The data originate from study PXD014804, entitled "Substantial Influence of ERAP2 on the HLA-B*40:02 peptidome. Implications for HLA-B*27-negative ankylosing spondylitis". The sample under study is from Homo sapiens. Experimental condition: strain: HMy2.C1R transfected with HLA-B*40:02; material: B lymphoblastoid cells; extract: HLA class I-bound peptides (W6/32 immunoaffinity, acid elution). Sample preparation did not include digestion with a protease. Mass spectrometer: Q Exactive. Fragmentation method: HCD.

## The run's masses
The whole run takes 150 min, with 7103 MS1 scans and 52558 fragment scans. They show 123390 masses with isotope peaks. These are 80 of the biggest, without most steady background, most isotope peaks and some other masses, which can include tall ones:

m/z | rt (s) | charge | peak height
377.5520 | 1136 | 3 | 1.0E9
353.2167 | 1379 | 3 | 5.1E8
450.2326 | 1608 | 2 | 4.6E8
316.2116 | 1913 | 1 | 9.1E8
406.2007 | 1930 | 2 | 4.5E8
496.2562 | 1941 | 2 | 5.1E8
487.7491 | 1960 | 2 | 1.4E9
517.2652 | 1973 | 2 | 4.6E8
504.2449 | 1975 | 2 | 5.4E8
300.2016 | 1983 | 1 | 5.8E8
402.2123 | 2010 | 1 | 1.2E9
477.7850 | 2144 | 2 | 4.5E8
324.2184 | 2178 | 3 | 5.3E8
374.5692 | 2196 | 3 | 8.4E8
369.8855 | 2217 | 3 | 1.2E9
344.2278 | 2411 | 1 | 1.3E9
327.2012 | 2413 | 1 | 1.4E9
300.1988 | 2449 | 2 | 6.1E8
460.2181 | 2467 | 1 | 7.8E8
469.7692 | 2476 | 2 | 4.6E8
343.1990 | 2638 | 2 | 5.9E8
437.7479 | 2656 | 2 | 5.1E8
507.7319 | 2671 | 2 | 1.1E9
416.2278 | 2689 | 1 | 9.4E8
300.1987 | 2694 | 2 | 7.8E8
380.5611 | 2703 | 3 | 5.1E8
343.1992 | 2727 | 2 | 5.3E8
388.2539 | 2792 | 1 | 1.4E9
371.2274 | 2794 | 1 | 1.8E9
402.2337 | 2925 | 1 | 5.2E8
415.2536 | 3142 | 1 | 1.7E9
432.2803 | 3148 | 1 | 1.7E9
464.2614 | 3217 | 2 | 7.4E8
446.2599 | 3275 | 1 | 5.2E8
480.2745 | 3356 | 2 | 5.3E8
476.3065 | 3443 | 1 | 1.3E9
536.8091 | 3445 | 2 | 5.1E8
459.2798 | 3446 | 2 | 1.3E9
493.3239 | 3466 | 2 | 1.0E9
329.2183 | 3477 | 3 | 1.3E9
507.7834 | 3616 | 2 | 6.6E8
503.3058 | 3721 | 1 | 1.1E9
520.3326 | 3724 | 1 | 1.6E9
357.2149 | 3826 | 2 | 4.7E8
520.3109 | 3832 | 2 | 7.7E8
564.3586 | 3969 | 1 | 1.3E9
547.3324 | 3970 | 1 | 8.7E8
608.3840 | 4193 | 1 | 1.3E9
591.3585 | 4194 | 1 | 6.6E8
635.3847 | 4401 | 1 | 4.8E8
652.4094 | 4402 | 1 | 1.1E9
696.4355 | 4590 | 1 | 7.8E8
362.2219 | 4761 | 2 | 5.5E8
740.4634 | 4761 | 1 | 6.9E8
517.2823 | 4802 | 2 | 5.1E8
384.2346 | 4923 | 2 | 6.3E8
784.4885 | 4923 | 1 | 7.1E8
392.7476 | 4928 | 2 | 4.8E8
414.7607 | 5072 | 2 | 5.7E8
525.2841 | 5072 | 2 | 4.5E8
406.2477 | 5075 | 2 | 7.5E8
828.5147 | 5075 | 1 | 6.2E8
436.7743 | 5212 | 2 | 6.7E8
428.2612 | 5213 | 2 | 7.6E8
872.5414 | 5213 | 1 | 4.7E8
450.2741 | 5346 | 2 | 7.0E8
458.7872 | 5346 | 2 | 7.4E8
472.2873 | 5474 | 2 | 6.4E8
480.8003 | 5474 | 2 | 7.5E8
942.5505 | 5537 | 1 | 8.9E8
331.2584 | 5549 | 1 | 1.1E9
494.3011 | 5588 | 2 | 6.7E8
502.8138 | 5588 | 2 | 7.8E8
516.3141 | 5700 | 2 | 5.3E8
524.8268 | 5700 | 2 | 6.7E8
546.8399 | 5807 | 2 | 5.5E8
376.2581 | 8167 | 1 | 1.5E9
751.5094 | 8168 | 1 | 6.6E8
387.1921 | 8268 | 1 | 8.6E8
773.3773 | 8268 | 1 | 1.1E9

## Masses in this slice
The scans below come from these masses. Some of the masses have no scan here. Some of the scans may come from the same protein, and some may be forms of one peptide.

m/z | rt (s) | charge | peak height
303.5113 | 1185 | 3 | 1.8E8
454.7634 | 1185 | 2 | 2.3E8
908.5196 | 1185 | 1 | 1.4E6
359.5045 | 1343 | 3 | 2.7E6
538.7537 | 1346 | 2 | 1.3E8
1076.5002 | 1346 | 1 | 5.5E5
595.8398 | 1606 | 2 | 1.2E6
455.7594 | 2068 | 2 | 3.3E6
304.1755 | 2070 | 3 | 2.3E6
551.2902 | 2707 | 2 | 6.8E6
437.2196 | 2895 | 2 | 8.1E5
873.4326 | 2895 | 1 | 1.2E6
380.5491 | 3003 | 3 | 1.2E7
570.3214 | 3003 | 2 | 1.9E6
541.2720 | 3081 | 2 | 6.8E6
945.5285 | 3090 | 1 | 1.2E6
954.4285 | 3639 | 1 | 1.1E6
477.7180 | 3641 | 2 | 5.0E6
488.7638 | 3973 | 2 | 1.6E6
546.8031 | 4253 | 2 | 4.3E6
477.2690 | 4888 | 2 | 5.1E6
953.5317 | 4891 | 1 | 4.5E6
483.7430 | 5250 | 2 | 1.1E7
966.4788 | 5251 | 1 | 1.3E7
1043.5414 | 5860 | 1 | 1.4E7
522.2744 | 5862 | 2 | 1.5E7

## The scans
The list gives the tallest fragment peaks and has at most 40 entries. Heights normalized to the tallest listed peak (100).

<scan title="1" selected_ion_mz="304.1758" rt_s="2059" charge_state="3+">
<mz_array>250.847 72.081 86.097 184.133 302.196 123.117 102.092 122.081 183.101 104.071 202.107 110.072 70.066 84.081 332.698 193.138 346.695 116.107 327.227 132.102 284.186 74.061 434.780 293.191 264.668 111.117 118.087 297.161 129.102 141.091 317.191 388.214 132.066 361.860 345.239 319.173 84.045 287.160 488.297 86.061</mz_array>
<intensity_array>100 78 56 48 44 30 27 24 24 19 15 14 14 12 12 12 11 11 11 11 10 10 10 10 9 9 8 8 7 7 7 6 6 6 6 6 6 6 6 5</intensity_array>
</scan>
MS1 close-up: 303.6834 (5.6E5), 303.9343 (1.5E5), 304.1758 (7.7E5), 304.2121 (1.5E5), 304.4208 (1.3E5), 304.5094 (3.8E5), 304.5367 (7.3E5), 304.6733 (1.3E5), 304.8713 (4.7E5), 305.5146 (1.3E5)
Peak labels: 72.08 [imm V], 74.06 [imm T], 84.05 [imm E-H2O], 86.10 [imm L/I], 110.07 [imm H], 118.09 [y1+], 297.16 [b5++], 346.70 [b6++], 388.21 [b7-H2O++]
Ranked matches:
1. GEHRLVTV, good, 90%
Source protein: Tyrosine-protein kinase JAK3 (JAK3, P52333)

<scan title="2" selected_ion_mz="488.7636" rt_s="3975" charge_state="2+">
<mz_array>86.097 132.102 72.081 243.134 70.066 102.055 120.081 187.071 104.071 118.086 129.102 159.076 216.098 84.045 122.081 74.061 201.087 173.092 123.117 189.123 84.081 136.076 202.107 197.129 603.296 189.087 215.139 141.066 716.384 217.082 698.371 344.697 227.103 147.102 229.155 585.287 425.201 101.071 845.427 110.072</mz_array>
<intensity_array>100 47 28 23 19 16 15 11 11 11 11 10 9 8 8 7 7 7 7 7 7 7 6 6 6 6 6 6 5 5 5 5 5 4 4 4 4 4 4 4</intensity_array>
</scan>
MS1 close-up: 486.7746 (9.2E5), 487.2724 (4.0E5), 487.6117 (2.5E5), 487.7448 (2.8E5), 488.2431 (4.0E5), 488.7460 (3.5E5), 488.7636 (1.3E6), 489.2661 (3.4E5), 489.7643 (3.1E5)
Peak labels: no assignments
Ranked matches: not identified

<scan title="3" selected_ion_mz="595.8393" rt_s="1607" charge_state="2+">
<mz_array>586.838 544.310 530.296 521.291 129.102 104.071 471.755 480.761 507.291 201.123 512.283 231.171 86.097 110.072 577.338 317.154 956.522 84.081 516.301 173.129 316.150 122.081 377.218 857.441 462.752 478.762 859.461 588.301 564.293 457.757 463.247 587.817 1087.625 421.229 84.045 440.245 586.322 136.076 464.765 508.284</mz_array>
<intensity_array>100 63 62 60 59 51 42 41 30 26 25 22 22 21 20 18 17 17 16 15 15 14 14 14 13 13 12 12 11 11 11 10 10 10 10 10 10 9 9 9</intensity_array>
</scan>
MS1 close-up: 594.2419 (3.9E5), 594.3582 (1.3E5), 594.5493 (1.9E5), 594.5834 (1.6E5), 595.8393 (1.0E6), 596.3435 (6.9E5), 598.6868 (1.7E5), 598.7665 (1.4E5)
Peak labels: no assignments
Ranked matches: no reliable match

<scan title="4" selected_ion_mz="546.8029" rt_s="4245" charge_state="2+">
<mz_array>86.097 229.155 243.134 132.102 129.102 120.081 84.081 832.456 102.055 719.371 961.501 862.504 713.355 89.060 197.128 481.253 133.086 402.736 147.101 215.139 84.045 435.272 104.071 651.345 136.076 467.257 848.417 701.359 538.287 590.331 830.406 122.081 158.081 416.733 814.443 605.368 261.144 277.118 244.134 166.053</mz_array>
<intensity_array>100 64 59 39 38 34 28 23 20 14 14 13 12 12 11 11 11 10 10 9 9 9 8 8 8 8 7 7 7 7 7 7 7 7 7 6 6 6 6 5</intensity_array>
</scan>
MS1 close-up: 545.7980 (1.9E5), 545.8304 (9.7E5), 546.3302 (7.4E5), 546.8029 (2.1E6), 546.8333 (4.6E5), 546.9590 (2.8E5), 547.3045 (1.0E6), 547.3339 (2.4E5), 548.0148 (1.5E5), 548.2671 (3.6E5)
Peak labels: 84.05 [imm E-H2O], 84.08 [imm K-NH3], 86.10 [imm L/I], 102.06 [imm E], 120.08 [imm F], 132.10 [y1+], 243.13 [y2-H2O+], 261.14 [y2+], 277.12 [FE internal], 416.73 [b7++], 481.25 [b8++], 538.29 [p-NH3++], 590.33 [b5+], 701.36 [b6-H2O+], 719.37 [b6+], 814.44 [b7-H2O+], 832.46 [b7+], 961.50 [b8+]
Ranked matches:
1. KDKAFELEL, firm, 99%
Source protein: Proteasome subunit alpha type-3 (PSMA3, P25788)

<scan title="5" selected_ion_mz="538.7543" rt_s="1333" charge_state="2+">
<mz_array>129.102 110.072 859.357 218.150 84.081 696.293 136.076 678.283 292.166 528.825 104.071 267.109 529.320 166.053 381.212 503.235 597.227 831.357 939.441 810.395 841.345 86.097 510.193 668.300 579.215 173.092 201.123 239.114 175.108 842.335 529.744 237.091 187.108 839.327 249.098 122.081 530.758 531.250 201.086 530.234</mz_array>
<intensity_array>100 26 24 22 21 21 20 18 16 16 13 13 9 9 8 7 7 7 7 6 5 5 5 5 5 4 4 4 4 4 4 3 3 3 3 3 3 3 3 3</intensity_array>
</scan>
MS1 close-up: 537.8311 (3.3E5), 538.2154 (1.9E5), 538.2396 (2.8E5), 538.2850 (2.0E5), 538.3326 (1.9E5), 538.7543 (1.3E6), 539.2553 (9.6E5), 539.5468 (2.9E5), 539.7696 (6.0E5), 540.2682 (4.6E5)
Peak labels: 84.08 [imm K-NH3], 110.07 [imm H], 136.08 [imm Y], 187.11 [SV internal], 201.12 [y2-NH3+], 218.15 [y2+], 239.11 [a2+], 249.10 [b2-H2O+], 267.11 [b2+], 292.17 [YK internal], 381.21 [y3+], 510.19 [b4+], 529.74 [p-H2O++], 579.22 [b5-H2O+], 597.23 [b5+], 668.30 [a6+], 678.28 [b6-H2O+], 696.29 [b6+], 810.40 [y7+], 831.36 [a7+], 841.35 [b7-H2O+], 842.34 [b7-NH3+], 859.36 [b7+], 939.44 [y8+]
Ranked matches:
1. HENESVYKA, firm, 99%
Source protein: Importin subunit alpha-1 (KPNA2, P52292)

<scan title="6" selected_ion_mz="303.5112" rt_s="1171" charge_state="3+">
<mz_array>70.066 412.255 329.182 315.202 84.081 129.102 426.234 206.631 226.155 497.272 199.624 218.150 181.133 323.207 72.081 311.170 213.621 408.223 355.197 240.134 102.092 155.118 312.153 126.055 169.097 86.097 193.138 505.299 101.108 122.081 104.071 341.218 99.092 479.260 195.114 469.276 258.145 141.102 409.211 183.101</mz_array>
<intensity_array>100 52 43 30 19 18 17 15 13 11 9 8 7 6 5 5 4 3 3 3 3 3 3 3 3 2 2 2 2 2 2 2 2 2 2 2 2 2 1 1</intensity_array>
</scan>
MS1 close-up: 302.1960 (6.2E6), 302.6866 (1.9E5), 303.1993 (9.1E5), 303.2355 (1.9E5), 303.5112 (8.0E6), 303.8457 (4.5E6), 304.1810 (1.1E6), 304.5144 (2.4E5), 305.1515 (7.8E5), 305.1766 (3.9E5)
Peak labels: 70.07 [imm P], 84.08 [imm K-NH3], 101.11 [a1+], 141.10 [AP-CO internal], 169.10 [AP internal], 195.11 [PP internal], 206.63 [y4++], 213.62 [b4++], 218.15 [y2+], 226.16 [PK internal], 240.13 [b2-H2O+], 258.15 [b2+], 311.17 [b3-H2O+], 312.15 [b3-NH3+], 315.20 [y3+], 323.21 [PPK internal], 329.18 [b3+], 408.22 [b4-H2O+], 409.21 [b4-NH3+], 412.26 [y4+], 426.23 [b4+], 469.28 [a5+], 479.26 [b5-H2O+], 497.27 [b5+]
Ranked matches:
1. KEAPAPPKA, firm, 99%
Source protein: Large ribosomal subunit protein uL23 (RPL23A, P62750)

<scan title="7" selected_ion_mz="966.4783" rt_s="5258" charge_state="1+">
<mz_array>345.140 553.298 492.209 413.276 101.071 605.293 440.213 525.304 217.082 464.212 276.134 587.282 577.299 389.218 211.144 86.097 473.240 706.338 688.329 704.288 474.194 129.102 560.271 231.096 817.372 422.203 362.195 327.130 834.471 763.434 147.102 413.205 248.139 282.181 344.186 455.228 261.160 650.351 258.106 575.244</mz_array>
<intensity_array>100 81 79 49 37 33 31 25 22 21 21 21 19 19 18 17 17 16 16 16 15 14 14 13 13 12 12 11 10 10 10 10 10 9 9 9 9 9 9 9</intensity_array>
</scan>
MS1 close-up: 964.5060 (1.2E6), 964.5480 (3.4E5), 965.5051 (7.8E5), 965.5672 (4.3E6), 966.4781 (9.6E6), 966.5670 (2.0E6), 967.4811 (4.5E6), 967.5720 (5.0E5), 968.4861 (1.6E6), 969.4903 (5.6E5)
Peak labels: 86.10 [imm L/I], 101.07 [imm Q], 217.08 [b2+], 345.14 [b3+], 362.20 [y3+], 389.22 [QFL internal], 464.21 [a4+], 474.19 [b4-H2O+], 492.21 [b4+], 577.30 [a5+], 587.28 [b5-H2O+], 605.29 [b5+], 688.33 [b6-H2O+], 706.34 [b6+], 817.37 [b7-H2O+]
Ranked matches:
1. SEQFLTEL, firm, 99%
Source protein: Signal recognition particle 14 kDa protein (SRP14, P37108)

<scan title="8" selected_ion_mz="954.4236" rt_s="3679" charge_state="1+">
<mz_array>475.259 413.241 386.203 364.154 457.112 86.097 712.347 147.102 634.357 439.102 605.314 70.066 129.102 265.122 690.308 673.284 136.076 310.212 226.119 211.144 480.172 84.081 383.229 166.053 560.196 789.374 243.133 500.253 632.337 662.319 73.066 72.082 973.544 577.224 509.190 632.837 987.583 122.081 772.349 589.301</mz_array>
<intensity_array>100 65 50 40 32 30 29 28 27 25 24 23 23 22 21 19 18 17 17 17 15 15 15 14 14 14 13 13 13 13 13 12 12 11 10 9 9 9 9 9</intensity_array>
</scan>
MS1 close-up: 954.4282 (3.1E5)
Peak labels: 70.07 [imm P], 72.08 [imm V], 86.10 [imm L/I], 136.08 [imm Y], 166.05 [y1+], 265.12 [y2+], 310.21 [PLV internal], 475.26 [y4+], 480.17 [b4+], 560.20 [b5-NH3+], 577.22 [b5+], 589.30 [y5+], 673.28 [b6-NH3+], 690.31 [b6+], 772.35 [b7-NH3+], 789.37 [b7+]
Ranked matches:
1. SDYNPLVM(ox), good, 95%
Source protein: RIMS-binding protein 3A (RIMBP3, Q9UFD9) (or a close relative)

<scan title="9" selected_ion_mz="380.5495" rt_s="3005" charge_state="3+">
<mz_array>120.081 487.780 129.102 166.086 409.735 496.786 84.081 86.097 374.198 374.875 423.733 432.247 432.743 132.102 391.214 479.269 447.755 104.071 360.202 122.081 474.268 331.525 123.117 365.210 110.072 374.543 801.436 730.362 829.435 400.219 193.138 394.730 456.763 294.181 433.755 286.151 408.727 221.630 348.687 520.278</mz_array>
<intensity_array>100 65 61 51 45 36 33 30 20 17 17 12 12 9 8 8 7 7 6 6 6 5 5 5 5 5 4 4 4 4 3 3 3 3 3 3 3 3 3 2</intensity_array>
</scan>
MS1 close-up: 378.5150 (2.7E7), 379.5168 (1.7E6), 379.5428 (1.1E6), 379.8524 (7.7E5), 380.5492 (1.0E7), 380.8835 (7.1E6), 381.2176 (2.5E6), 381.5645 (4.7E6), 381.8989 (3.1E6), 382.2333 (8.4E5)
Peak labels: 84.08 [imm K-NH3], 120.08 [imm F], 166.09 [y1+], 221.63 [b3++], 286.15 [b2+], 294.18 [y2+], 374.20 [b6++], 374.54 [p-H2O+++], 374.88 [p-NH3+++], 423.73 [b7++], 479.27 [b8-NH3++], 487.78 [b8++], 730.36 [b6-NH3+], 829.44 [b7-NH3+]
Ranked matches:
1. RERAFSVKF, firm, 99%
Source protein: 2'-5'-oligoadenylate synthase 1 (OAS1, P00973)

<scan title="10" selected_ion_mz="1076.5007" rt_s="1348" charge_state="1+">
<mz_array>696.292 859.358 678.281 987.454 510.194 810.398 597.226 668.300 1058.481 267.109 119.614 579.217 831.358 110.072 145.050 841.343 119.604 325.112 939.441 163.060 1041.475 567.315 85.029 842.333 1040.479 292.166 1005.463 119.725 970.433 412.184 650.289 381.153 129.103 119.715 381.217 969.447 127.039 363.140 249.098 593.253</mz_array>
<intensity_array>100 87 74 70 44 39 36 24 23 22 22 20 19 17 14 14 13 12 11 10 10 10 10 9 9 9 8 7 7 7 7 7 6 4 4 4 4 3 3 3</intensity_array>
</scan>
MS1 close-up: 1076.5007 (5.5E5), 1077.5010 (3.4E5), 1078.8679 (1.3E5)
Same neutral mass as scan 5, in a different charge state and at about the same time. The peaks in common include that scan's b2+, b4+, b5+, b6+, b7+, y3+, y7+ and y8+.
Peak labels: 110.07 [imm H], 267.11 [b2+], 292.17 [YK internal], 381.15 [b3+], 381.22 [y3+], 510.19 [b4+], 567.32 [y5+], 579.22 [b5-H2O+], 597.23 [b5+], 668.30 [a6+], 678.28 [b6-H2O+], 696.29 [b6+], 810.40 [y7+], 831.36 [a7+], 841.34 [b7-H2O+], 842.33 [b7-NH3+], 859.36 [b7+], 939.44 [y8+], 969.45 [b8-H2O+], 970.43 [b8-NH3+], 987.45 [b8+], 1058.48 [p-H2O+]
Ranked matches:
1. HENESVYKA, firm, 99%
Source protein: Importin subunit alpha-1 (KPNA2, P52292)

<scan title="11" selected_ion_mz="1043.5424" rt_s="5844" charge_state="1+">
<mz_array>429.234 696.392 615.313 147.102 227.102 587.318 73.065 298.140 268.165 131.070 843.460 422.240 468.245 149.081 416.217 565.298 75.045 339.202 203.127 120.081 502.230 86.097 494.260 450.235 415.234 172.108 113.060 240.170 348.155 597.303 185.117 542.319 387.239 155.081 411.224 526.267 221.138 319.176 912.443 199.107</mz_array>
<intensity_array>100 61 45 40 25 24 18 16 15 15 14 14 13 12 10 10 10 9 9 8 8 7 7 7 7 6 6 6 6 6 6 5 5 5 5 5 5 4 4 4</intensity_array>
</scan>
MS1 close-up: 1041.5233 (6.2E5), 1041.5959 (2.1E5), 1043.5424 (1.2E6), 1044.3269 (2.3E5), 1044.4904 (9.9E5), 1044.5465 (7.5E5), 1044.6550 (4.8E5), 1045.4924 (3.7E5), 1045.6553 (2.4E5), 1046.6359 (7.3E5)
Peak labels: 86.10 [imm L/I], 120.08 [imm F], 155.08 [PG internal], 199.11 [PE-CO internal], 227.10 [PE internal], 268.17 [PGL internal], 298.14 [PEA internal], 348.16 [b3+], 411.22 [y4-H2O+], 415.23 [FPGL internal], 429.23 [y4+], 494.26 [PGLPE internal], 502.23 [b5+], 542.32 [y5+], 565.30 [PGLPEA internal], 587.32 [a6+], 597.30 [b6-H2O+], 615.31 [b6+], 696.39 [y7+], 843.46 [y8+], 912.44 [b9+]
Ranked matches:
1. AEFPGLPEAL, firm, 99%
Source protein: Tyrosine-protein kinase JAK3 (JAK3, P52333)

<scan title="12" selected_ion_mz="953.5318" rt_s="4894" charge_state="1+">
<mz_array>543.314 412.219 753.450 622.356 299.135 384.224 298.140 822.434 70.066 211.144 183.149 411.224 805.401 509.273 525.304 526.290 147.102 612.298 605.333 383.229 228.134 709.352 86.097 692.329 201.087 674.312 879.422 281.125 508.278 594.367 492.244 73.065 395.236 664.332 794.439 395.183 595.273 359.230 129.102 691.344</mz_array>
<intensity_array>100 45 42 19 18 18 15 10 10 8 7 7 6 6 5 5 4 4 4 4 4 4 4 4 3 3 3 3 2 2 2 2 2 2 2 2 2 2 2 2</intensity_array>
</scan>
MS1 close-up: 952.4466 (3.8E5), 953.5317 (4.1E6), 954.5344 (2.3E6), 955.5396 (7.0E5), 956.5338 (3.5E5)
Peak labels: 70.07 [imm P], 86.10 [imm L/I], 183.15 [PL-CO internal], 201.09 [b2+], 211.14 [PL internal], 228.13 [NI internal], 281.13 [PSN-H2O internal], 298.14 [b3+], 299.14 [PSN internal], 359.23 [y3+], 383.23 [a4+], 411.22 [b4+], 412.22 [LPSN internal], 508.28 [b5+], 509.27 [PLPSN internal], 525.30 [y5-H2O+], 526.29 [y5-NH3+], 543.31 [y5+], 622.36 [PLPSNI internal], 691.34 [b7-H2O+], 692.33 [b7-NH3+], 709.35 [b7+], 753.45 [y7+], 794.44 [a8+], 822.43 [b8+]
Ranked matches:
1. AEPLPSNIL, firm, 99%
Source protein: Ubiquitin-conjugating enzyme E2 J2 (UBE2J2, Q8N2K1)

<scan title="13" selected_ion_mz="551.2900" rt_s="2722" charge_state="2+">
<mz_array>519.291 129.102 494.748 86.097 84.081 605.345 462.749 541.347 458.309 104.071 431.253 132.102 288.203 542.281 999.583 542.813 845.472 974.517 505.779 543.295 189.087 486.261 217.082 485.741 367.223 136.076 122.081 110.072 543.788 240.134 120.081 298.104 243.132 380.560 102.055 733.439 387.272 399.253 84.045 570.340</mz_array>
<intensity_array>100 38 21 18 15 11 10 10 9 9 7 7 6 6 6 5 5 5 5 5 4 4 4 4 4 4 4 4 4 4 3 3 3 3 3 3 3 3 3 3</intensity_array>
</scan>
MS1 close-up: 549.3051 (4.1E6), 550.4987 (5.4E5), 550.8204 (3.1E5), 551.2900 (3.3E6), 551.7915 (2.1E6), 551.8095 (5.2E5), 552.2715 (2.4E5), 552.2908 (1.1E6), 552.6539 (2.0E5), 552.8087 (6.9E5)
Peak labels: 84.05 [a1+], 84.08 [imm K-NH3], 86.10 [imm L/I], 102.06 [imm E], 132.10 [y1+], 288.20 [y2+], 298.10 [b3+], 367.22 [y6++], 387.27 [y3+], 399.25 [y8-CH4SO++], 431.25 [y8++], 458.31 [y4+], 485.74 [b9++], 519.29 [p-CH4SO++], 541.35 [y5-CH4SO+], 542.28 [p-H2O++], 605.35 [y5+], 733.44 [y6+]
Ranked matches:
1. (pyro)-QEGAKM(ox)AVRL, firm, 99%
Source protein: Catenin beta-1 (CTNNB1, P35222) (or a close relative)

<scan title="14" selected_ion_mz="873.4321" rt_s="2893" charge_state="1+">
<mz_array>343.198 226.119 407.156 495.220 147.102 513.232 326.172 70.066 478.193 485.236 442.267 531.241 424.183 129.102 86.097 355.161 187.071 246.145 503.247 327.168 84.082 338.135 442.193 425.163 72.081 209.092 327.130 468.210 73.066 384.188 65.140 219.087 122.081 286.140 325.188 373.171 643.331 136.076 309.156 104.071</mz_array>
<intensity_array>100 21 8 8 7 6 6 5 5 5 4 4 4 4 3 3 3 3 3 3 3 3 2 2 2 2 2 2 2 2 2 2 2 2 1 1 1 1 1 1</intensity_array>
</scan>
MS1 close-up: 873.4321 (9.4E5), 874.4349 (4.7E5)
Peak labels: 70.07 [imm P], 72.08 [imm V], 187.07 [b2+], 226.12 [PQ internal], 246.15 [y2+], 325.19 [y3-H2O+], 327.13 [b4-H2O+], 343.20 [y3+], 442.27 [y4+], 503.25 [a6+], 513.23 [b6-H2O+], 531.24 [b6+]
Ranked matches:
1. GESASVPQV, firm, 99%
Source protein: RIMS-binding protein 3A (RIMBP3, Q9UFD9) (or a close relative)

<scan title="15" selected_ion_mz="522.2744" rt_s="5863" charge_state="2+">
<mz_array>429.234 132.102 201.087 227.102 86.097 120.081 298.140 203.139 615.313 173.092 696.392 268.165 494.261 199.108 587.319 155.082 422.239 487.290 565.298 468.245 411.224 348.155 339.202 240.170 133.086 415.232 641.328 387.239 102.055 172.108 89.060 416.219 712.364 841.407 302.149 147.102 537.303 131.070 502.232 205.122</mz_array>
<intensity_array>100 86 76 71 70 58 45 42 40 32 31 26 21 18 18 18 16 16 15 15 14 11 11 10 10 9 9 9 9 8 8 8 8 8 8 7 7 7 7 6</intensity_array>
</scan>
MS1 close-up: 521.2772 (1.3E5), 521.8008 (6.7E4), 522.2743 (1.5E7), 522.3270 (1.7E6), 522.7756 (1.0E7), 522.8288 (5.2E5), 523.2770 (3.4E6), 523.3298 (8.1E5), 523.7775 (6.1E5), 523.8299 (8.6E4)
The same neutral mass as scan 11, at another charge and at about the same time. Shared peaks include scan 11's b3+, b5+, b6+, y4+ and y7+.
Peak labels: 86.10 [imm L/I], 102.06 [imm E], 120.08 [imm F], 132.10 [y1+], 155.08 [PG internal], 173.09 [a2+], 199.11 [PE-CO internal], 201.09 [b2+], 203.14 [y2+], 227.10 [PE internal], 268.17 [PGL internal], 298.14 [PEA internal], 302.15 [FPG internal], 348.16 [b3+], 411.22 [y4-H2O+], 415.23 [FPGL internal], 429.23 [y4+], 494.26 [PGLPE internal], 502.23 [b5+], 565.30 [PGLPEA internal], 587.32 [a6+], 615.31 [b6+], 696.39 [y7+], 712.36 [b7+], 841.41 [b8+]
Ranked matches:
1. AEFPGLPEAL, firm, 99%
Source protein: Tyrosine-protein kinase JAK3 (JAK3, P52333)

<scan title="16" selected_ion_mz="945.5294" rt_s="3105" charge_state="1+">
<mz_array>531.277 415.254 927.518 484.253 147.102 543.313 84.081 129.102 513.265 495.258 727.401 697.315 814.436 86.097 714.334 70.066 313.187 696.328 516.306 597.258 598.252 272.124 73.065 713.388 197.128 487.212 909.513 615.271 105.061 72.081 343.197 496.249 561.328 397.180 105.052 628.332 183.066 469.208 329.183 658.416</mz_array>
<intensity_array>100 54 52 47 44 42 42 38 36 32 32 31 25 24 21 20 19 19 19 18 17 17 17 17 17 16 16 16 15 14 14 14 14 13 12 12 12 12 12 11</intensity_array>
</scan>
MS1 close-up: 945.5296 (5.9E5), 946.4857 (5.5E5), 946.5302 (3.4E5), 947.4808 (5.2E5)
Peak labels: 70.07 [imm P], 72.08 [imm V], 84.08 [imm K-NH3], 86.10 [imm L/I], 197.13 [PV internal], 343.20 [b3+], 415.25 [y4+], 513.27 [b5-H2O+], 516.31 [y5+], 531.28 [b5+], 628.33 [b6+], 727.40 [b7+], 814.44 [b8+], 927.52 [p-H2O+]
Ranked matches:
1. KDVSTPVSL, firm, 99%
Source protein: WD repeat- and FYVE domain-containing protein 4 (WDFY4, Q6ZS81)

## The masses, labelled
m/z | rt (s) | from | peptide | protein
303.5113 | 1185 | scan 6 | KEAPAPPKA | RPL23A
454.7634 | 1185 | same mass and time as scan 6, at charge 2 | KEAPAPPKA | RPL23A
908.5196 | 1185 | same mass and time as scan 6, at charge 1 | KEAPAPPKA | RPL23A
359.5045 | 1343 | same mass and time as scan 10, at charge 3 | HENESVYKA | KPNA2
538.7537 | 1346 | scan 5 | HENESVYKA | KPNA2
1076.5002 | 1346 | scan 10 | HENESVYKA | KPNA2
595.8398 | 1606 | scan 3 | unassigned | -
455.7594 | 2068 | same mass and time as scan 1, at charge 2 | GEHRLVTV | JAK3
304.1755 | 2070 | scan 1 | GEHRLVTV | JAK3
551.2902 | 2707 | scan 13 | (pyro)-QEGAKM(ox)AVRL | CTNNB1 (or a close relative)
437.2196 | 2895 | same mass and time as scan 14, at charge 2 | GESASVPQV | RIMBP3 (or a close relative)
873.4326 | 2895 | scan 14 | GESASVPQV | RIMBP3 (or a close relative)
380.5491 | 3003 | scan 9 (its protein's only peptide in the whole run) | RERAFSVKF | OAS1 (rests on one peptide)
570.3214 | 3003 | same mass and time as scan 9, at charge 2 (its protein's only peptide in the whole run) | RERAFSVKF | OAS1 (rests on one peptide)
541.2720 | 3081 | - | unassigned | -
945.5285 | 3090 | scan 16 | KDVSTPVSL | WDFY4
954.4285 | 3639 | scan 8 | SDYNPLVM(ox) | RIMBP3 (or a close relative)
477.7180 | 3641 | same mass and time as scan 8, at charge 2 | SDYNPLVM(ox) | RIMBP3 (or a close relative)
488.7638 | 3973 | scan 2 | unassigned | -
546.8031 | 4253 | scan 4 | KDKAFELEL | PSMA3
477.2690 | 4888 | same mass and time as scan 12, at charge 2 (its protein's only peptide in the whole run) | AEPLPSNIL | UBE2J2 (rests on one peptide)
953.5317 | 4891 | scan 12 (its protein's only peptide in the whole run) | AEPLPSNIL | UBE2J2 (rests on one peptide)
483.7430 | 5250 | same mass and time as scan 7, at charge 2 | SEQFLTEL | SRP14
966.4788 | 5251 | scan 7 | SEQFLTEL | SRP14
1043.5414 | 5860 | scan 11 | AEFPGLPEAL | JAK3
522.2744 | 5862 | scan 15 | AEFPGLPEAL | JAK3

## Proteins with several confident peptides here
- Scans 1, 11 and 15: 2 peptides of Tyrosine-protein kinase JAK3 (JAK3, P52333). These scans cover residues 313-320 and 330-339 of its 1124 residues.
- Scans 8 and 14: 2 peptides of RIMS-binding protein 3A (RIMBP3, Q9UFD9). These scans cover residues 757-765 and 1461-1468 of its 1639 residues. Each could also come from a close relative.